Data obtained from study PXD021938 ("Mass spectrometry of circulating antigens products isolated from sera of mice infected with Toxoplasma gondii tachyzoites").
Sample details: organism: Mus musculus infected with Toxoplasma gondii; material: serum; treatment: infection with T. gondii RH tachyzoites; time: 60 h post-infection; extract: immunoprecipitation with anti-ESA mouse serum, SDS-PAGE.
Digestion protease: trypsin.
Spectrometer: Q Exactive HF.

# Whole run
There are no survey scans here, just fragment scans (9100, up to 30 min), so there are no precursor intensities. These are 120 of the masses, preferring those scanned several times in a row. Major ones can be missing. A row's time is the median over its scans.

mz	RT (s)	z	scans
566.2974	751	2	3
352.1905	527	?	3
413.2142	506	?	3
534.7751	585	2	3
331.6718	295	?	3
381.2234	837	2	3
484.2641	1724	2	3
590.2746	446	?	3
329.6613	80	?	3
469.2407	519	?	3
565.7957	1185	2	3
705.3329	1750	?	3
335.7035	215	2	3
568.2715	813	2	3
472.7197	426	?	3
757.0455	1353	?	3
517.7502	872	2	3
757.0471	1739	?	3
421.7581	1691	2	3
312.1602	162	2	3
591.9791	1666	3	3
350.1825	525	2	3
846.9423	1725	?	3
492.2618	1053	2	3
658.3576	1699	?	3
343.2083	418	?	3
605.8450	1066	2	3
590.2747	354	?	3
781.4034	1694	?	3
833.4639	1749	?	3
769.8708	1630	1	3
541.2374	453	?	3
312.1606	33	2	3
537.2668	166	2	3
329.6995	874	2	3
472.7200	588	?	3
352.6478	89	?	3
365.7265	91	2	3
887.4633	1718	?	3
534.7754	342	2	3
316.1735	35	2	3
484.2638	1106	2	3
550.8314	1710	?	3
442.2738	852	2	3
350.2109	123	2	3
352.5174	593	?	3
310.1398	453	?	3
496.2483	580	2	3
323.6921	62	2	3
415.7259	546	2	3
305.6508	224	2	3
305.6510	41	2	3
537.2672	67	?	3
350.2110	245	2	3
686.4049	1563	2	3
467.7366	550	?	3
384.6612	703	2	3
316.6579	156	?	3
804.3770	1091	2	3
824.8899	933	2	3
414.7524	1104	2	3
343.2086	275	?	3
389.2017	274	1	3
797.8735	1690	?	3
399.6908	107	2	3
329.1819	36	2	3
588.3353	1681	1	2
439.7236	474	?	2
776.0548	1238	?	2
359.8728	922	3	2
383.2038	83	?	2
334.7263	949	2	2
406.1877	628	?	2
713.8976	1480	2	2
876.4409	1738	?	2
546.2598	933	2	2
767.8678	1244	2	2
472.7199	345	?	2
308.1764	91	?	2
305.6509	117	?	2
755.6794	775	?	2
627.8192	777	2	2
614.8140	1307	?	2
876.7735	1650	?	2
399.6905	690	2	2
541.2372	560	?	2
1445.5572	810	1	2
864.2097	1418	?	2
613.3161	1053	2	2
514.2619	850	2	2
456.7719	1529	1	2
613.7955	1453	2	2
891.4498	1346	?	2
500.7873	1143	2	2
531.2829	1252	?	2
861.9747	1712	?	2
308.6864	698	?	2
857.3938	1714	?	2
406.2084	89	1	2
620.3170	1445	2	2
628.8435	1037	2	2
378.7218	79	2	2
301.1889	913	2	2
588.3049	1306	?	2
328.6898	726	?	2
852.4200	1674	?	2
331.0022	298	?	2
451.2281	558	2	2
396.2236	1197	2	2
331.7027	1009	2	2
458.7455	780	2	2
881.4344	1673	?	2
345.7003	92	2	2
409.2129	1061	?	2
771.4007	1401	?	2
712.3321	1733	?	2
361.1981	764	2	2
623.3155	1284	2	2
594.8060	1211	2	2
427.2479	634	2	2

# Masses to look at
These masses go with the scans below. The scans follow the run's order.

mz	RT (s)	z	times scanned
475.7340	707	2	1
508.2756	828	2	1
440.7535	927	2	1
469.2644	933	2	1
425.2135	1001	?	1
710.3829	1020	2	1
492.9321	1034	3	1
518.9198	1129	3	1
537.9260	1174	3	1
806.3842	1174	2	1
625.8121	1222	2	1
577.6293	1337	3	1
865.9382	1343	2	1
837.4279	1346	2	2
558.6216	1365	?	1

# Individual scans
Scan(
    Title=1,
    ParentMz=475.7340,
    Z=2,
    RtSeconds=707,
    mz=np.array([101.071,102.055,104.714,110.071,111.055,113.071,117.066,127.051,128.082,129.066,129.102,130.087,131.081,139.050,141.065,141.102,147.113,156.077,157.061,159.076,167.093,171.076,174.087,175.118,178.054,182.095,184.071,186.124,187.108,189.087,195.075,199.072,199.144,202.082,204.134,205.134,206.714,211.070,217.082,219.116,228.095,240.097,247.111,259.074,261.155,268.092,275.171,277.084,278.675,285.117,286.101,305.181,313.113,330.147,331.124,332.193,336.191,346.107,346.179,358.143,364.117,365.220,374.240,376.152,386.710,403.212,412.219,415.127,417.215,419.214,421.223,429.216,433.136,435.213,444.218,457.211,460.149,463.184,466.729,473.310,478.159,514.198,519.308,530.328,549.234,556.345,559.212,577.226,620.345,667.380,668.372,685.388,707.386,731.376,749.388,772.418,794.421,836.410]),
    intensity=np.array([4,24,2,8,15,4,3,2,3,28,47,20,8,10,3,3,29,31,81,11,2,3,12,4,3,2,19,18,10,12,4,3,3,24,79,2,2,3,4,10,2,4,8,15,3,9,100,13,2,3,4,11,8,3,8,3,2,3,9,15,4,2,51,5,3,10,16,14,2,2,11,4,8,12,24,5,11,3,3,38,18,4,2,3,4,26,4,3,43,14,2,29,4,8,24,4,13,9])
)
Likeliest peptide: [+57.0215]-GSEM[+15.9949]VVAGK (85%)
Matched peaks:
* 101.071 = internal AG-CO
* 102.055 = imm(E)
* 129.066 = internal AG
* 129.102 = y1-H2O+
* 130.087 = y1-NH3+
* 147.113 = y1+
* 174.087 = a2+
* 184.071 = b2-H2O+
* 186.124 = y2-H2O+
* 187.108 = y2-NH3+
* 189.087 = internal SE-CO
* 199.072 = internal SE-H2O
* 199.144 = internal VV
* 202.082 = b2+
* 204.134 = y2+
* 217.082 = internal SE
* 219.116 = internal M[+15.9949]V-CO
* 247.111 = internal M[+15.9949]V
* 259.074 = internal EM[+15.9949]-H2O
* 275.171 = y3+
* 277.084 = internal EM[+15.9949]
* 313.113 = b3-H2O+
* 331.124 = b3+
* 346.107 = internal SEM[+15.9949]-H2O
* 346.179 = internal M[+15.9949]VV
* 358.143 = internal EM[+15.9949]V-H2O
* 364.117 = internal SEM[+15.9949]
* 374.240 = y4+
* 376.152 = internal EM[+15.9949]V
* 417.215 = internal M[+15.9949]VVA
* 460.149 = b4-H2O+
* 463.184 = internal SEM[+15.9949]V
* 466.729 = p-H2O++
* 473.310 = y5+
* 478.159 = b4+
* 549.234 = a5+
* 556.345 = y6-CH4SO+
* 559.212 = b5-H2O+
* 577.226 = b5+
* 620.345 = y6+
* 685.388 = y7-CH4SO+
* 731.376 = y7-H2O+
* 749.388 = y7+
* 772.418 = y8-CH4SO+
* 836.410 = y8+

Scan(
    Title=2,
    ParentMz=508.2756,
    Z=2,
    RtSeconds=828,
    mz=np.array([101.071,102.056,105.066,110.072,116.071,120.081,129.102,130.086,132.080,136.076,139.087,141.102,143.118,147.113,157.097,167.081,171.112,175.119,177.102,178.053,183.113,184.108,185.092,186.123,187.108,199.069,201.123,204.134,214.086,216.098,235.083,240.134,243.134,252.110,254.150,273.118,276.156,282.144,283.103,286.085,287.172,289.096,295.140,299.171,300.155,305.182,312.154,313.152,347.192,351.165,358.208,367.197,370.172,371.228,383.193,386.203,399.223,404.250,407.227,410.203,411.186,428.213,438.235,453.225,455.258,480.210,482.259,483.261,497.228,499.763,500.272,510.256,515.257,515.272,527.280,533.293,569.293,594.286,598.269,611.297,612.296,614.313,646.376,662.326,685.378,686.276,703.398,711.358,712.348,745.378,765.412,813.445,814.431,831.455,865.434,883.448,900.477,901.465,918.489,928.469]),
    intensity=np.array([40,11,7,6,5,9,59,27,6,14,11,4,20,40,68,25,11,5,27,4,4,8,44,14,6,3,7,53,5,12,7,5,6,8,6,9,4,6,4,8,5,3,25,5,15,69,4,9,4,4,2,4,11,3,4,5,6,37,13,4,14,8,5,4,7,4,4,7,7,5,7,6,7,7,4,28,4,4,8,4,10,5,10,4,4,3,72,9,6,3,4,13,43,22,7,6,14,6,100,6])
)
Likeliest peptide: PSQGLEVTGK (99%)
Matched peaks:
* 101.071 = imm(Q)
* 102.056 = imm(E)
* 129.102 = y1-H2O+
* 130.086 = y1-NH3+
* 143.118 = internal GL-CO
* 147.113 = y1+
* 157.097 = a2+
* 167.081 = b2-H2O+
* 171.112 = internal GL
* 183.113 = internal VT-H2O
* 185.092 = b2+
* 186.123 = y2-H2O+
* 187.108 = y2-NH3+
* 201.123 = internal VT
* 204.134 = y2+
* 216.098 = internal SQ
* 243.134 = internal LE
* 273.118 = internal SQG
* 282.144 = internal GLE-H2O
* 287.172 = y3-H2O+
* 295.140 = b3-H2O+
* 299.171 = internal QGL
* 300.155 = internal GLE
* 305.182 = y3+
* 313.152 = b3+
* 370.172 = b4+
* 386.203 = internal SQGL
* 399.223 = internal GLEV
* 404.250 = y4+
* 407.227 = y8-H2O++
* 428.213 = internal QGLE
* 455.258 = a5+
* 483.261 = b5+
* 499.763 = p-NH3++
* 533.293 = y5+
* 594.286 = b6-H2O+
* 612.296 = b6+
* 646.376 = y6+
* 703.398 = y7+
* 813.445 = y8-H2O+
* 814.431 = y8-NH3+
* 831.455 = y8+
* 900.477 = y9-H2O+
* 901.465 = y9-NH3+
* 918.489 = y9+

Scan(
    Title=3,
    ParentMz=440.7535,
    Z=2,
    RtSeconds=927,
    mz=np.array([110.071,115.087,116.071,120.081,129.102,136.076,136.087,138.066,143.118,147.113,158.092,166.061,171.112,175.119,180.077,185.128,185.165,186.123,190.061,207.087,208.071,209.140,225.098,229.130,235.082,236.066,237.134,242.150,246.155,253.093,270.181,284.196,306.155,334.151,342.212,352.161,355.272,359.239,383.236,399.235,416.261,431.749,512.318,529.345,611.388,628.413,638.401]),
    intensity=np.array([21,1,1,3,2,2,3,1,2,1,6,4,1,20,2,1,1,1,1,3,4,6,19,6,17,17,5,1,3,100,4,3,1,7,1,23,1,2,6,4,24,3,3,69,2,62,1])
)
Likeliest peptide: DHVLGLAR (99%)
Matched peaks:
* 110.071 = imm(H)
* 143.118 = internal LG-CO
* 158.092 = y1-NH3+
* 171.112 = internal LG
* 175.119 = y1+
* 185.128 = internal LA
* 209.140 = internal HV-CO
* 225.098 = a2+
* 229.130 = y2-NH3+
* 235.082 = b2-H2O+
* 237.134 = internal HV
* 242.150 = internal GLA
* 246.155 = y2+
* 253.093 = b2+
* 270.181 = internal VLG
* 284.196 = internal LGL
* 334.151 = b3-H2O+
* 342.212 = y3-NH3+
* 352.161 = b3+
* 359.239 = y3+
* 383.236 = y7++
* 399.235 = y4-NH3+
* 416.261 = y4+
* 431.749 = p-H2O++
* 512.318 = y5-NH3+
* 529.345 = y5+
* 611.388 = y6-NH3+
* 628.413 = y6+

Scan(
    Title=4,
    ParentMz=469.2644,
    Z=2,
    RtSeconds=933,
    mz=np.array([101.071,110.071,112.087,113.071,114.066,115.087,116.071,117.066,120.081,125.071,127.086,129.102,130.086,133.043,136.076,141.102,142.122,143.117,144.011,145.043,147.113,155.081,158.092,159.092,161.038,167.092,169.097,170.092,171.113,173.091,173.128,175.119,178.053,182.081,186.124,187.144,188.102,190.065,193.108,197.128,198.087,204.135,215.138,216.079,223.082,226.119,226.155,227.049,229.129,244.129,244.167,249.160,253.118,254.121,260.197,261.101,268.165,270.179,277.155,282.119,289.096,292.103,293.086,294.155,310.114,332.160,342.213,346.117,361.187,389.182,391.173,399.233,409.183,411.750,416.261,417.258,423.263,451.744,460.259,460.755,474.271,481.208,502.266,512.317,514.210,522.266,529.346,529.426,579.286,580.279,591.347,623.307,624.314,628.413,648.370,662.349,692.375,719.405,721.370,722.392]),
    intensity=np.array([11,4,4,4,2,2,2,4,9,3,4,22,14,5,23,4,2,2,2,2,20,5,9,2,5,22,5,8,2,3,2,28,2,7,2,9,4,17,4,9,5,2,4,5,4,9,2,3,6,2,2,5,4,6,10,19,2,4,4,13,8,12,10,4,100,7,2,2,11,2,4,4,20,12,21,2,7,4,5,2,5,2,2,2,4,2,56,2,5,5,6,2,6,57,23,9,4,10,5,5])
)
Relative to scan 3, the neutral mass is about 57.02 Da heavier. Recurring here: that scan's y1+, y4+, y5+ and y6+. Moved by the same mass, divided by the ion's charge: scan 3's b2+ to 310.114, b3+ to 409.183, y7++ to 411.750.
Likeliest peptide: DH[+57.0215]VLGLAR (70%)
Matched peaks:
* 110.071 = imm(H)
* 112.087 = imm(R-NH3)
* 143.117 = internal LG-CO
* 158.092 = y1-NH3+
* 171.113 = internal LG
* 175.119 = y1+
* 229.129 = y2-NH3+
* 270.179 = internal VLG
* 282.119 = a2+
* 292.103 = b2-H2O+
* 294.155 = internal H[+57.0215]V
* 310.114 = b2+
* 342.213 = y3-NH3+
* 391.173 = b3-H2O+
* 399.233 = y4-NH3+
* 409.183 = b3+
* 411.750 = y7++
* 416.261 = y4+
* 460.259 = p-H2O++
* 460.755 = p-NH3++
* 512.317 = y5-NH3+
* 522.266 = b4+
* 529.346 = y5+
* 579.286 = b5+
* 628.413 = y6+
* 692.375 = b6+

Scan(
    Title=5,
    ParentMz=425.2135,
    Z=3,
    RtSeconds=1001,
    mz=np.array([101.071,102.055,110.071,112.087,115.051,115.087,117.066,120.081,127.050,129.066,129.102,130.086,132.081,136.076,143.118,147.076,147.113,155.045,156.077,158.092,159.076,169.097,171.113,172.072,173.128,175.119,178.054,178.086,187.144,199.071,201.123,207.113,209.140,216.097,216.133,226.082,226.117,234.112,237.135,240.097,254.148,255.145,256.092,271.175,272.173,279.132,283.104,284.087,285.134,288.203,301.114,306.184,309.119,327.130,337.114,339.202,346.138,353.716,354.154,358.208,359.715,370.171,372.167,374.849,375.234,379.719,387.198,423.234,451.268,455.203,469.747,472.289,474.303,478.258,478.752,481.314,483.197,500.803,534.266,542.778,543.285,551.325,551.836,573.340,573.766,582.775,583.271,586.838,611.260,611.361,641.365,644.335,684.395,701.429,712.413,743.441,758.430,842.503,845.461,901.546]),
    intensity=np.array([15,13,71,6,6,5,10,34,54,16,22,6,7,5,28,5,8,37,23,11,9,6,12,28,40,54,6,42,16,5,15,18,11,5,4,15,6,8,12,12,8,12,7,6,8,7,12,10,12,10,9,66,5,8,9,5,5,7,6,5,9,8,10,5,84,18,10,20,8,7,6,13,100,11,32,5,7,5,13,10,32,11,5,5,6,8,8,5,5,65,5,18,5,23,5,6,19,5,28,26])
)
Likeliest peptide: GNEQSFHVSLR (99%)
Matched peaks:
* 101.071 = imm(Q)
* 102.055 = imm(E)
* 110.071 = imm(H)
* 112.087 = imm(R-NH3)
* 120.081 = imm(F)
* 155.045 = b2-NH3+
* 158.092 = y1-NH3+
* 172.072 = b2+
* 173.128 = internal SL-CO
* 175.119 = y1+
* 201.123 = internal SL
* 209.140 = internal HV-CO
* 216.097 = internal QS
* 237.135 = internal HV
* 271.175 = y2-NH3+
* 283.104 = b3-H2O+
* 284.087 = b3-NH3+
* 285.134 = internal FH
* 288.203 = y2+
* 301.114 = b3+
* 306.184 = y5++
* 354.154 = internal SFH-H2O
* 358.208 = y3-NH3+
* 372.167 = internal SFH
* 375.234 = y3+
* 379.719 = y6++
* 423.234 = y7++
* 474.303 = y4+
* 478.258 = y8-H2O++
* 478.752 = y8-NH3++
* 542.778 = y9-H2O++
* 611.361 = y5+
* 758.430 = y6+
* 845.461 = y7+

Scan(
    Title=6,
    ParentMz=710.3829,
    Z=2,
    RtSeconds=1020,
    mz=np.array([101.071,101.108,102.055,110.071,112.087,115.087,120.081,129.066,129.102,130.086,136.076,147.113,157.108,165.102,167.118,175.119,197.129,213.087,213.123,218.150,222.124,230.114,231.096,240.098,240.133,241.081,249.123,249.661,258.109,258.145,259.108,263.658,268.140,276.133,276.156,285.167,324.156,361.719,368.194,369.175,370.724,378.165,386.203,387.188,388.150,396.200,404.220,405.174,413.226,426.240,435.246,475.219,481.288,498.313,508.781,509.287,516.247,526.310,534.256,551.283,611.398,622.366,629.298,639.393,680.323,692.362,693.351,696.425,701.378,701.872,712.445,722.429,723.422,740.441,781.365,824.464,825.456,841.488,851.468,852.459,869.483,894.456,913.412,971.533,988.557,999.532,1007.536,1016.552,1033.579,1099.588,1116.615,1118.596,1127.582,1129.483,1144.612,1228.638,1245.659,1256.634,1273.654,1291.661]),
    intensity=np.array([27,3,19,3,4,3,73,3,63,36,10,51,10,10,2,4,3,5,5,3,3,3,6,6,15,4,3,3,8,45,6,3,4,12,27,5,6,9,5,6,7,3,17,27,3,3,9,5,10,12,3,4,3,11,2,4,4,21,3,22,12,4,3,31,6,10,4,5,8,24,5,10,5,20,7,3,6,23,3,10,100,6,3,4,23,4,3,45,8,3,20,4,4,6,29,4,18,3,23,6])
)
Likeliest peptide: RQQILTEFQEK (99%)
Matched peaks:
* 101.071 = imm(Q)
* 101.108 = imm(K)
* 102.055 = imm(E)
* 112.087 = imm(R-NH3)
* 120.081 = imm(F)
* 129.102 = y1-H2O+
* 130.086 = y1-NH3+
* 147.113 = y1+
* 213.087 = internal TE-H2O
* 230.114 = internal QE-CO
* 231.096 = internal TE
* 240.098 = internal QE-H2O
* 258.109 = internal QE
* 258.145 = y2-H2O+
* 268.140 = b2-NH3+
* 276.133 = internal FQ
* 276.156 = y2+
* 285.167 = b2+
* 361.719 = b6-H2O++
* 370.724 = b6++
* 378.165 = internal TEF
* 386.203 = y3-H2O+
* 387.188 = y3-NH3+
* 396.200 = b3-NH3+
* 405.174 = internal EFQ
* 413.226 = b3+
* 426.240 = b7-H2O++
* 435.246 = b7++
* 498.313 = a4+
* 508.781 = b8++
* 509.287 = b4-NH3+
* 526.310 = b4+
* 534.256 = y4-NH3+
* 551.283 = y4+
* 611.398 = a5+
* 622.366 = b5-NH3+
* 639.393 = b5+
* 680.323 = y5+
* 701.378 = p-H2O++
* 701.872 = p-NH3++
* 712.445 = a6+
* 722.429 = b6-H2O+
* 740.441 = b6+
* 781.365 = y6+
* 841.488 = a7+
* 851.468 = b7-H2O+
* 852.459 = b7-NH3+
* 869.483 = b7+
* 894.456 = y7+
* 988.557 = a8+
* 999.532 = b8-NH3+
* 1007.536 = y8+
* 1016.552 = b8+
* 1116.615 = a9+
* 1127.582 = b9-NH3+
* 1144.612 = b9+
* 1245.659 = a10+
* 1256.634 = b10-NH3+
* 1273.654 = b10+

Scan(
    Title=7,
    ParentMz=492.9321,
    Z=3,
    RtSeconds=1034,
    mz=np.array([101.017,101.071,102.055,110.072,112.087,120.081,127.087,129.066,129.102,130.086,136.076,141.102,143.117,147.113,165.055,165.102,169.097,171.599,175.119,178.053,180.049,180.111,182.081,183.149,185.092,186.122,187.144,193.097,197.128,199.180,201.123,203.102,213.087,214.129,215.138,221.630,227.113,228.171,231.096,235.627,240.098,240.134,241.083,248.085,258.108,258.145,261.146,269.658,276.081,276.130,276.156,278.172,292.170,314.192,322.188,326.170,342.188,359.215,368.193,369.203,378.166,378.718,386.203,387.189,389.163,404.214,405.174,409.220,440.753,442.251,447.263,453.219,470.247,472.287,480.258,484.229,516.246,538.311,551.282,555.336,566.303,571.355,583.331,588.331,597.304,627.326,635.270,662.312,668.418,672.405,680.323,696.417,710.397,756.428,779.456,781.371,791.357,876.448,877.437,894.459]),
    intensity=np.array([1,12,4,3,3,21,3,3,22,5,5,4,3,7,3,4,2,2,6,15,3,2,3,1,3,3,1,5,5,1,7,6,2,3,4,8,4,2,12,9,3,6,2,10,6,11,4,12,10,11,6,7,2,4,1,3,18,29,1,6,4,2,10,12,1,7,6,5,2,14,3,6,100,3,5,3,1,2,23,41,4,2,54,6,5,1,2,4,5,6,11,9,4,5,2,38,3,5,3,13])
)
Against scan 6, the neutral mass is about 57.02 Da heavier. Shared peaks include scan 6's y1+, y2+, y4+, y5+, y6+ and y7+. Moved by the same mass: that scan's b2+ to 342.188, b3+ to 470.247, b4+ to 583.331, b5+ to 696.417.
Likeliest peptide: [+57.0215]-RQQILTEFQEK (90%)
Matched peaks:
* 101.071 = imm(Q)
* 102.055 = imm(E)
* 112.087 = imm(R-NH3)
* 120.081 = imm(F)
* 129.102 = y1-H2O+
* 130.086 = y1-NH3+
* 147.113 = y1+
* 171.599 = b2++
* 187.144 = internal LT-CO
* 197.128 = internal LT-H2O
* 203.102 = internal TE-CO
* 213.087 = internal TE-H2O
* 214.129 = b1+
* 215.138 = internal LT
* 227.113 = b3-NH3++
* 231.096 = internal TE
* 235.627 = b3++
* 240.098 = internal QE-H2O
* 258.108 = internal QE
* 258.145 = y2-H2O+
* 276.156 = y2+
* 292.170 = b4++
* 314.192 = a2+
* 342.188 = b2+
* 378.166 = internal TEF
* 386.203 = y3-H2O+
* 387.189 = y3-NH3+
* 404.214 = y3+
* 405.174 = internal EFQ
* 442.251 = a3+
* 453.219 = b3-NH3+
* 470.247 = b3+
* 551.282 = y4+
* 555.336 = a4+
* 566.303 = b4-NH3+
* 583.331 = b4+
* 662.312 = y5-H2O+
* 668.418 = a5+
* 680.323 = y5+
* 696.417 = b5+
* 779.456 = b6-H2O+
* 781.371 = y6+
* 876.448 = y7-H2O+
* 877.437 = y7-NH3+
* 894.459 = y7+

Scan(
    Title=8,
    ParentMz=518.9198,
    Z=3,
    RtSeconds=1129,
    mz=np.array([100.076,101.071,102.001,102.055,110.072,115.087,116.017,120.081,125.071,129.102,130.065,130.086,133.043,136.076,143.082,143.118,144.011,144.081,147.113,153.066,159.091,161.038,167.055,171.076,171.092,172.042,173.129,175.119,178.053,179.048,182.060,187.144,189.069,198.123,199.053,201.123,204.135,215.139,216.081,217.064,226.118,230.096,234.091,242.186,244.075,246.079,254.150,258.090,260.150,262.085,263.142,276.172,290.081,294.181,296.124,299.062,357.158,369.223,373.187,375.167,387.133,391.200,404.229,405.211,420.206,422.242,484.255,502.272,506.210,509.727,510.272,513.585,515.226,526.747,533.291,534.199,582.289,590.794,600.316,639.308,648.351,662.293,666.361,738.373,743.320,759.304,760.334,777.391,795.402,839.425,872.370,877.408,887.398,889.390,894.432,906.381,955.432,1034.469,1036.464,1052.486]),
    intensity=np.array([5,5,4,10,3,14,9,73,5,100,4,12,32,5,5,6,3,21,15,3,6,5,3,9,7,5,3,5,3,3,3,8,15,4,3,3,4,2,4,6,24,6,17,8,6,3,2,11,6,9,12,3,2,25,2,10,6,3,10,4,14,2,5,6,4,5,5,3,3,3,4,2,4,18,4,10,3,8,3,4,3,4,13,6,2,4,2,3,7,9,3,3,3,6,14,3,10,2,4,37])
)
Likeliest peptide: C[+57.0215]TLKPC[+57.0215]EFPQFK (99%)
Matched peaks:
* 101.071 = imm(Q)
* 102.055 = imm(E)
* 120.081 = imm(F)
* 129.102 = y1-H2O+
* 130.086 = y1-NH3+
* 133.043 = a1+
* 147.113 = y1+
* 187.144 = internal TL-CO
* 198.123 = internal PQ-CO
* 215.139 = internal TL
* 226.118 = internal PQ
* 230.096 = internal PC[+57.0215]-CO
* 234.091 = a2+
* 242.186 = internal LK
* 244.075 = b2-H2O+
* 258.090 = internal PC[+57.0215]
* 260.150 = y4++
* 262.085 = b2+
* 276.172 = y2-H2O+
* 290.081 = internal C[+57.0215]E
* 294.181 = y2+
* 357.158 = b3-H2O+
* 373.187 = internal FPQ
* 375.167 = b3+
* 387.133 = internal PC[+57.0215]E
* 404.229 = y3-H2O+
* 405.211 = y3-NH3+
* 422.242 = y3+
* 509.727 = b8-H2O++
* 515.226 = internal KPC[+57.0215]E
* 526.747 = y8++
* 534.199 = internal PC[+57.0215]EF
* 590.794 = y9++
* 600.316 = b5+
* 666.361 = y5+
* 743.320 = b6-NH3+
* 777.391 = y6-H2O+
* 795.402 = y6+
* 872.370 = b7-NH3+
* 889.390 = b7+
* 955.432 = y7+
* 1034.469 = y8-H2O+
* 1036.464 = b8+
* 1052.486 = y8+

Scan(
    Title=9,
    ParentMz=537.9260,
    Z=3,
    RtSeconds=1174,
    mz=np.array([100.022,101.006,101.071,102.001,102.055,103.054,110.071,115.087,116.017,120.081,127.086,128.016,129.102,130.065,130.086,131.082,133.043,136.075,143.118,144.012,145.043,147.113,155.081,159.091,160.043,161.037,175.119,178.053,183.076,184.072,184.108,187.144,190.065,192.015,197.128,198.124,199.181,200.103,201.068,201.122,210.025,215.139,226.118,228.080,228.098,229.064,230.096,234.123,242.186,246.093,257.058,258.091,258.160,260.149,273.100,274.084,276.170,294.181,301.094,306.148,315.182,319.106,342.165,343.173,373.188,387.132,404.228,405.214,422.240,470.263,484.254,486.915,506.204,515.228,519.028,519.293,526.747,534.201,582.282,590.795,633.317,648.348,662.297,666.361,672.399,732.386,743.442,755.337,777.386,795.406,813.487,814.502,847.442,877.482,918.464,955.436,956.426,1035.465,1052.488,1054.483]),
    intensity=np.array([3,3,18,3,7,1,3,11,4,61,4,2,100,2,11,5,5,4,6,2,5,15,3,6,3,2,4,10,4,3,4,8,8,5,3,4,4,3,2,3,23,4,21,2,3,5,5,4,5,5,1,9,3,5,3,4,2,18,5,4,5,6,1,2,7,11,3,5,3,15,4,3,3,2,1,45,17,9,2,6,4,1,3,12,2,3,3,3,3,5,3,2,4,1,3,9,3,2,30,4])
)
Against scan 8, this peptide measures about 57.02 Da heavier. Shared peaks include scan 8's y3+, y4++, y5+, y6+, y7+, y8+, y8++ and y9++. Shifted by that mass: scan 8's b2+ to 319.106.
Likeliest peptide: [+57.0215]-C[+57.0215]TLKPC[+57.0215]EFPQFK (65%)
Matched peaks:
* 101.071 = imm(Q)
* 102.055 = imm(E)
* 120.081 = imm(F)
* 129.102 = y1-H2O+
* 130.086 = y1-NH3+
* 133.043 = imm(C(cam))
* 147.113 = y1+
* 190.065 = a1+
* 260.149 = y4++
* 276.170 = y2-H2O+
* 294.181 = y2+
* 301.094 = b2-H2O+
* 319.106 = b2+
* 373.188 = internal FPQ
* 387.132 = internal PC[+57.0215]E
* 404.228 = y3-H2O+
* 405.214 = y3-NH3+
* 422.240 = y3+
* 515.228 = internal KPC[+57.0215]E
* 519.293 = y4+
* 526.747 = y8++
* 534.201 = internal PC[+57.0215]EF
* 582.282 = y9-NH3++
* 590.795 = y9++
* 666.361 = y5+
* 777.386 = y6-H2O+
* 795.406 = y6+
* 955.436 = y7+
* 1035.465 = y8-NH3+
* 1052.488 = y8+

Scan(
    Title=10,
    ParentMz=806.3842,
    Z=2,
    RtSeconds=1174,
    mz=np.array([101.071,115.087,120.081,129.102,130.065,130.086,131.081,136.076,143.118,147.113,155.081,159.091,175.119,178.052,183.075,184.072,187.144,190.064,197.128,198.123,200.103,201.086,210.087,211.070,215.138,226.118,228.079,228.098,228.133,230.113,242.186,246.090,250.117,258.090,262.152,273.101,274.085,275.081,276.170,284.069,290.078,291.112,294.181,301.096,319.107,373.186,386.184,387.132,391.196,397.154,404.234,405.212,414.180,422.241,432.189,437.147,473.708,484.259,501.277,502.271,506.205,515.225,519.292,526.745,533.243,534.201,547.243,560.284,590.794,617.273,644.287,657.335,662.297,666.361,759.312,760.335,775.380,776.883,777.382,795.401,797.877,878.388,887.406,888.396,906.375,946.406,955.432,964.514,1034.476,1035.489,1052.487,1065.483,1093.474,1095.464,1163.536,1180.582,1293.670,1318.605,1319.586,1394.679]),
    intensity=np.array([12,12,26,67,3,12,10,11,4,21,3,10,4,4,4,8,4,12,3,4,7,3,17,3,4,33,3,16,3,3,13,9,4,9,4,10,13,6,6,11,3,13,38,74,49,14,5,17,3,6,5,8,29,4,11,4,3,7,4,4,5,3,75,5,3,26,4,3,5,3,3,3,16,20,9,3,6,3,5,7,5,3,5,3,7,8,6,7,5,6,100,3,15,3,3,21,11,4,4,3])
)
Relative to scan 8, the neutral mass is about 57.02 Da heavier. Recurring here: that scan's y2+, y3+, y5+, y6+, y7+, y8+, y8++ and y9++. Shifted by that mass: that scan's b2+ to 319.107, b3+ to 432.189, b5+ to 657.335, b7+ to 946.406, b8+ to 1093.474.
Likeliest peptide: [+57.0215]-C[+57.0215]TLKPC[+57.0215]EFPQFK (75%)
Matched peaks:
* 101.071 = imm(Q)
* 120.081 = imm(F)
* 129.102 = y1-H2O+
* 130.086 = y1-NH3+
* 147.113 = y1+
* 187.144 = internal TL-CO
* 190.064 = a1+
* 197.128 = internal TL-H2O
* 198.123 = internal PQ-CO
* 215.138 = internal TL
* 226.118 = internal PQ
* 242.186 = internal LK
* 258.090 = internal PC[+57.0215]
* 276.170 = y2-H2O+
* 290.078 = internal C[+57.0215]E
* 291.112 = a2+
* 294.181 = y2+
* 301.096 = b2-H2O+
* 319.107 = b2+
* 373.186 = internal FPQ
* 386.184 = internal KPC[+57.0215]
* 387.132 = internal PC[+57.0215]E
* 405.212 = y3-NH3+
* 414.180 = b3-H2O+
* 422.241 = y3+
* 432.189 = b3+
* 437.147 = internal C[+57.0215]EF
* 473.708 = b7++
* 502.271 = y4-NH3+
* 515.225 = internal KPC[+57.0215]E
* 519.292 = y4+
* 526.745 = y8++
* 534.201 = internal PC[+57.0215]EF
* 547.243 = b8++
* 560.284 = b4+
* 590.794 = y9++
* 657.335 = b5+
* 666.361 = y5+
* 759.312 = internal PC[+57.0215]EFPQ
* 777.382 = y6-H2O+
* 795.401 = y6+
* 797.877 = p-NH3++
* 946.406 = b7+
* 955.432 = y7+
* 1034.476 = y8-H2O+
* 1052.487 = y8+
* 1065.483 = a8+
* 1093.474 = b8+
* 1180.582 = y9+
* 1293.670 = y10+
* 1318.605 = b10+

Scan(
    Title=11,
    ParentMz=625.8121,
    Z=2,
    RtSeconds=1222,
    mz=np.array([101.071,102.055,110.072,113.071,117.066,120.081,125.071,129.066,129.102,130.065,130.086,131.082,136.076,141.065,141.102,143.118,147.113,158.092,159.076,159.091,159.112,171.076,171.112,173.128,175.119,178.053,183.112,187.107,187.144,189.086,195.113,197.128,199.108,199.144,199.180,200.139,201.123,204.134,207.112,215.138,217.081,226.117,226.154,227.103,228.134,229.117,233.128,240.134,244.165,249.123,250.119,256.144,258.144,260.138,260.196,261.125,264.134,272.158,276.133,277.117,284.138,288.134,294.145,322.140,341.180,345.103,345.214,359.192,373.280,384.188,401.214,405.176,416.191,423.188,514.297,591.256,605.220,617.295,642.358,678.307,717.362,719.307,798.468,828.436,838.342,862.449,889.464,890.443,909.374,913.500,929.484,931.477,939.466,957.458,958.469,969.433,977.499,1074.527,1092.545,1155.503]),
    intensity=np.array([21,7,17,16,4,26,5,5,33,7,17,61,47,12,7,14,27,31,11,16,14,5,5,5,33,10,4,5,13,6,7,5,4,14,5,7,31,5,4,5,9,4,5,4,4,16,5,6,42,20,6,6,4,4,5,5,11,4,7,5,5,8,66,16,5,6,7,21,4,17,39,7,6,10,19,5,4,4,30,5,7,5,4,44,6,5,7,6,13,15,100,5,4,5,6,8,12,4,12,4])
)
Likeliest peptide: [+57.0215]-TYTWQIPER (80%)
Matched peaks:
* 101.071 = imm(Q)
* 102.055 = imm(E)
* 131.082 = a1+
* 136.076 = imm(Y)
* 158.092 = y1-NH3+
* 159.076 = b1+
* 159.091 = imm(W)
* 175.119 = y1+
* 199.108 = internal PE-CO
* 227.103 = internal PE
* 260.138 = internal TW-CO
* 288.134 = internal TW
* 294.145 = a2+
* 322.140 = b2+
* 384.188 = y3-NH3+
* 401.214 = y3+
* 405.176 = b3-H2O+
* 416.191 = internal TWQ
* 423.188 = b3+
* 514.297 = y4+
* 591.256 = b4-H2O+
* 617.295 = p-NH3++
* 642.358 = y5+
* 719.307 = b5-H2O+
* 828.436 = y6+
* 929.484 = y7+
* 1074.527 = y8-H2O+
* 1092.545 = y8+

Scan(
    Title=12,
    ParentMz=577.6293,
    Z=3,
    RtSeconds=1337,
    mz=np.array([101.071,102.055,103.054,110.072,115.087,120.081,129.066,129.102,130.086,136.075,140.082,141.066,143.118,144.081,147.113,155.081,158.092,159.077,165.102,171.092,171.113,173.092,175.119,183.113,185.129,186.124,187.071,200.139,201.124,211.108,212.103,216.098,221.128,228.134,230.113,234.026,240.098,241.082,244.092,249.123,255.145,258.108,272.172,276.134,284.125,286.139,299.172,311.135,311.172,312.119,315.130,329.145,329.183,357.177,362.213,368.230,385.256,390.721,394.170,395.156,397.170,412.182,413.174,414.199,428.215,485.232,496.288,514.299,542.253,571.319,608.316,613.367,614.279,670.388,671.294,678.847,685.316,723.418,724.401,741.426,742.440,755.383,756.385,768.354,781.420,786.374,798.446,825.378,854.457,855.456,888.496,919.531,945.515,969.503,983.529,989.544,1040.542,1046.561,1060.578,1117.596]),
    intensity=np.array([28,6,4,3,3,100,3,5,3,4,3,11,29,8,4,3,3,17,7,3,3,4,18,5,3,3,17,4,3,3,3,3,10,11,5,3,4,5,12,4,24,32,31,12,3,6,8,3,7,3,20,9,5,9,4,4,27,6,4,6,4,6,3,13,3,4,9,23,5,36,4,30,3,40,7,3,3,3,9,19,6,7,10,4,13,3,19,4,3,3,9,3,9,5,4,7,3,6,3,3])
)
Likeliest peptide: [+57.0215]-ADAVQEATFQVELPR (35%) or ADAVQEATFQVE[+57.0215]LPR (10%) or ADAVQE[+57.0215]ATFQVELPR (10%)
Matched peaks (first sequence):
* 101.071 = a1+
* 102.055 = imm(E)
* 120.081 = imm(F)
* 129.066 = b1+
* 143.118 = internal AV-CO
* 155.081 = internal AT-H2O
* 158.092 = y1-NH3+
* 159.077 = internal DA-CO
* 171.113 = internal AV
* 173.092 = internal AT
* 175.119 = y1+
* 187.071 = internal DA
* 200.139 = internal VQ-CO
* 216.098 = a2+
* 221.128 = internal TF-CO
* 228.134 = internal VQ
* 230.113 = internal QE-CO
* 240.098 = internal QE-H2O
* 244.092 = b2+
* 249.123 = internal TF
* 255.145 = y2-NH3+
* 258.108 = internal QE
* 272.172 = y2+
* 276.134 = internal FQ
* 286.139 = internal DAV
* 299.172 = internal AVQ
* 311.135 = internal QEA-H2O
* 315.130 = b3+
* 329.145 = internal QEA
* 357.177 = internal VQE
* 362.213 = y6-H2O++
* 368.230 = y3-NH3+
* 385.256 = y3+
* 414.199 = b4+
* 428.215 = internal AVQE
* 496.288 = y4-H2O+
* 514.299 = y4+
* 542.253 = b5+
* 613.367 = y5+
* 671.294 = b6+
* 723.418 = y6-H2O+
* 724.401 = y6-NH3+
* 741.426 = y6+
* 825.378 = b8-H2O+
* 888.496 = y7+
* 989.544 = y8+
* 1060.578 = y9+

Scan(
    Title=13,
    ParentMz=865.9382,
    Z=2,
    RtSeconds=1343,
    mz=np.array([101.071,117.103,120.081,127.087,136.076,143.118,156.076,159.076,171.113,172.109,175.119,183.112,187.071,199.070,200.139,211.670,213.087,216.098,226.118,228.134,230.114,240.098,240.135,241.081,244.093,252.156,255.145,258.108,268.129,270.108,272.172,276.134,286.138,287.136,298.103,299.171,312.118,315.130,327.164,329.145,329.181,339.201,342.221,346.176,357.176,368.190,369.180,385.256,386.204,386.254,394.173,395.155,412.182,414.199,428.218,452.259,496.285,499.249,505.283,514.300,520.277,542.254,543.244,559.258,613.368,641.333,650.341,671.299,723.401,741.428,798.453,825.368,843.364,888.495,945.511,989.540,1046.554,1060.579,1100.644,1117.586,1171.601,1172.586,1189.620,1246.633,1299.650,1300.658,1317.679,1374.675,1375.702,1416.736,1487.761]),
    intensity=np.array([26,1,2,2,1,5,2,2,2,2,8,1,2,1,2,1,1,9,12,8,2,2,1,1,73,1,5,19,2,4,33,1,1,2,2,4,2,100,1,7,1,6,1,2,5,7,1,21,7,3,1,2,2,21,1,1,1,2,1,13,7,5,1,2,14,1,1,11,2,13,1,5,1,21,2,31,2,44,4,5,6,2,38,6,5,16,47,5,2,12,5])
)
Likeliest peptide: [+57.0215]-ADAVQEATFQVELPR (70%)
Matched peaks:
* 101.071 = a1+
* 120.081 = imm(F)
* 143.118 = internal AV-CO
* 159.076 = internal DA-CO
* 171.113 = internal AV
* 175.119 = y1+
* 187.071 = internal DA
* 200.139 = internal VQ-CO
* 216.098 = a2+
* 228.134 = internal VQ
* 230.114 = internal QE-CO
* 240.098 = internal QE-H2O
* 244.093 = b2+
* 255.145 = y2-NH3+
* 258.108 = internal QE
* 272.172 = y2+
* 276.134 = internal FQ
* 286.138 = internal DAV
* 287.136 = a3+
* 299.171 = internal AVQ
* 315.130 = b3+
* 329.145 = internal QEA
* 357.176 = internal VQE
* 385.256 = y3+
* 386.204 = a4+
* 414.199 = b4+
* 496.285 = y4-H2O+
* 514.300 = y4+
* 542.254 = b5+
* 613.368 = y5+
* 650.341 = y11-H2O++
* 671.299 = b6+
* 741.428 = y6+
* 825.368 = b8-H2O+
* 888.495 = y7+
* 989.540 = y8+
* 1060.579 = y9+
* 1171.601 = y10-H2O+
* 1172.586 = y10-NH3+
* 1189.620 = y10+
* 1300.658 = y11-NH3+
* 1317.679 = y11+
* 1416.736 = y12+

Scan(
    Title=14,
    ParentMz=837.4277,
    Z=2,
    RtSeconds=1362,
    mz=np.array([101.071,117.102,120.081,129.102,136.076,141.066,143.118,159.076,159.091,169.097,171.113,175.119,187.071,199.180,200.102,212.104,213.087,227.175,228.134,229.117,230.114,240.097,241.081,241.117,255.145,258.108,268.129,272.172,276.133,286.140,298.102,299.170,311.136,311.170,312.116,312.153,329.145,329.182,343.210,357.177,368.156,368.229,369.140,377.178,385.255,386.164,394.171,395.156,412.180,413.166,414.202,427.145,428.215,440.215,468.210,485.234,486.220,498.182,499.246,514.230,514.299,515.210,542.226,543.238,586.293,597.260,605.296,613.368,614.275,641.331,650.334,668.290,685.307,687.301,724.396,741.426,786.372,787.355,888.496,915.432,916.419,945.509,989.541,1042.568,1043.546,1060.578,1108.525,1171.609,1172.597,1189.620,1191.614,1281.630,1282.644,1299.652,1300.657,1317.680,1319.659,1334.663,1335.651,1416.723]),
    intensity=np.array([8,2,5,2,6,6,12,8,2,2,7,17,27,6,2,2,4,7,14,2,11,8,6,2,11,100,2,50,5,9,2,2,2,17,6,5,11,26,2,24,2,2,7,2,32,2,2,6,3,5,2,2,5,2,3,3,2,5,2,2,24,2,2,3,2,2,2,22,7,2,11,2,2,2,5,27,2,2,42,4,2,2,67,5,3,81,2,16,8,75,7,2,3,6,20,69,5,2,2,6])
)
Likeliest peptide: ADAVQEATFQVELPR (99%)
Matched peaks:
* 101.071 = imm(Q)
* 120.081 = imm(F)
* 143.118 = internal AV-CO
* 159.076 = a2+
* 171.113 = internal AV
* 175.119 = y1+
* 187.071 = b2+
* 228.134 = internal VQ
* 229.117 = internal VE
* 230.114 = a3+
* 240.097 = b3-H2O+
* 255.145 = y2-NH3+
* 258.108 = b3+
* 272.172 = y2+
* 276.133 = internal FQ
* 286.140 = internal DAV
* 299.170 = internal AVQ
* 311.136 = internal QEA-H2O
* 329.145 = internal QEA
* 329.182 = a4+
* 357.177 = b4+
* 368.229 = y3-NH3+
* 385.255 = y3+
* 428.215 = internal AVQE
* 468.210 = b5-NH3+
* 485.234 = b5+
* 514.299 = y4+
* 613.368 = y5+
* 614.275 = b6+
* 650.334 = y11-H2O++
* 668.290 = b7-NH3+
* 724.396 = y6-NH3+
* 741.426 = y6+
* 888.496 = y7+
* 989.541 = y8+
* 1042.568 = y9-H2O+
* 1043.546 = y9-NH3+
* 1060.578 = y9+
* 1171.609 = y10-H2O+
* 1172.597 = y10-NH3+
* 1189.620 = y10+
* 1300.657 = y11-NH3+
* 1317.680 = y11+

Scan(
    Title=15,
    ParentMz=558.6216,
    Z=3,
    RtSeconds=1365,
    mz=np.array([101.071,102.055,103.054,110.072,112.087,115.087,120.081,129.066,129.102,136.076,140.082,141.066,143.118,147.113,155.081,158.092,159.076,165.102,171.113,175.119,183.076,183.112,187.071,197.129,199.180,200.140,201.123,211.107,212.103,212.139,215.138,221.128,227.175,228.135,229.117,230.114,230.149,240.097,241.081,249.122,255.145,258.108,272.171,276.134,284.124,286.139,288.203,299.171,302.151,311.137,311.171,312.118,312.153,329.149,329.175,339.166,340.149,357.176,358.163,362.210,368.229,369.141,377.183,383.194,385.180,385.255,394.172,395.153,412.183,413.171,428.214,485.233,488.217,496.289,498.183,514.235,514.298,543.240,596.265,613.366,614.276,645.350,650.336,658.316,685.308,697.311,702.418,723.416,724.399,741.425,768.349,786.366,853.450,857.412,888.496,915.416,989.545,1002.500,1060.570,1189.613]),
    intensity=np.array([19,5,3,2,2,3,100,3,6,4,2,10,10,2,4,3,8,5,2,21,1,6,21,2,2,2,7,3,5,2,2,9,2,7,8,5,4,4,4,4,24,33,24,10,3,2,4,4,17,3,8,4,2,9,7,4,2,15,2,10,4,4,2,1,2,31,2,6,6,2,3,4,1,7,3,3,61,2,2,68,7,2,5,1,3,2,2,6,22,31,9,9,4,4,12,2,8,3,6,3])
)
Same neutral mass as scan 14, at another charge and at about the same time. The peaks in common include that scan's y3+, y4+, y5+, y6+, y7+, y8+, y9+ and y10+.
Likeliest peptide: ADAVQEATFQVELPR (99%)
Matched peaks:
* 101.071 = imm(Q)
* 102.055 = imm(E)
* 112.087 = imm(R-NH3)
* 120.081 = imm(F)
* 143.118 = internal AV-CO
* 158.092 = y1-NH3+
* 159.076 = a2+
* 171.113 = internal AV
* 175.119 = y1+
* 187.071 = b2+
* 200.140 = internal VQ-CO
* 201.123 = internal VE-CO
* 211.107 = internal VE-H2O
* 221.128 = internal TF-CO
* 228.135 = internal VQ
* 229.117 = internal VE
* 230.114 = a3+
* 240.097 = b3-H2O+
* 249.122 = internal TF
* 255.145 = y2-NH3+
* 258.108 = b3+
* 272.171 = y2+
* 276.134 = internal FQ
* 286.139 = internal DAV
* 299.171 = internal AVQ
* 339.166 = b4-H2O+
* 357.176 = b4+
* 362.210 = y6-H2O++
* 368.229 = y3-NH3+
* 377.183 = internal TFQ
* 385.255 = y3+
* 428.214 = internal AVQE
* 485.233 = b5+
* 496.289 = y4-H2O+
* 514.298 = y4+
* 596.265 = b6-H2O+
* 613.366 = y5+
* 614.276 = b6+
* 650.336 = y11-H2O++
* 685.308 = b7+
* 723.416 = y6-H2O+
* 724.399 = y6-NH3+
* 741.425 = y6+
* 768.349 = b8-H2O+
* 786.366 = b8+
* 888.496 = y7+
* 915.416 = b9-H2O+
* 989.545 = y8+
* 1060.570 = y9+
* 1189.613 = y10+

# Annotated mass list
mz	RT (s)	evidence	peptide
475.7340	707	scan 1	[+57.0215]-GSEM[+15.9949]VVAGK
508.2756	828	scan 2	PSQGLEVTGK
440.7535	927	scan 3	DHVLGLAR
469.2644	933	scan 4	DH[+57.0215]VLGLAR (uncertain)
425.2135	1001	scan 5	GNEQSFHVSLR
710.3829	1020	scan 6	RQQILTEFQEK
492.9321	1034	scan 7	[+57.0215]-RQQILTEFQEK
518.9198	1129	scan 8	C[+57.0215]TLKPC[+57.0215]EFPQFK
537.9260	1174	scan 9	[+57.0215]-C[+57.0215]TLKPC[+57.0215]EFPQFK (uncertain)
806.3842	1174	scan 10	[+57.0215]-C[+57.0215]TLKPC[+57.0215]EFPQFK (uncertain)
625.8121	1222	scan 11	[+57.0215]-TYTWQIPER (uncertain)
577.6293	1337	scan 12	[+57.0215]-ADAVQEATFQVELPR (only a guess)
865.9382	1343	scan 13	[+57.0215]-ADAVQEATFQVELPR (uncertain)
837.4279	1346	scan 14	ADAVQEATFQVELPR
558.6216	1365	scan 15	ADAVQEATFQVELPR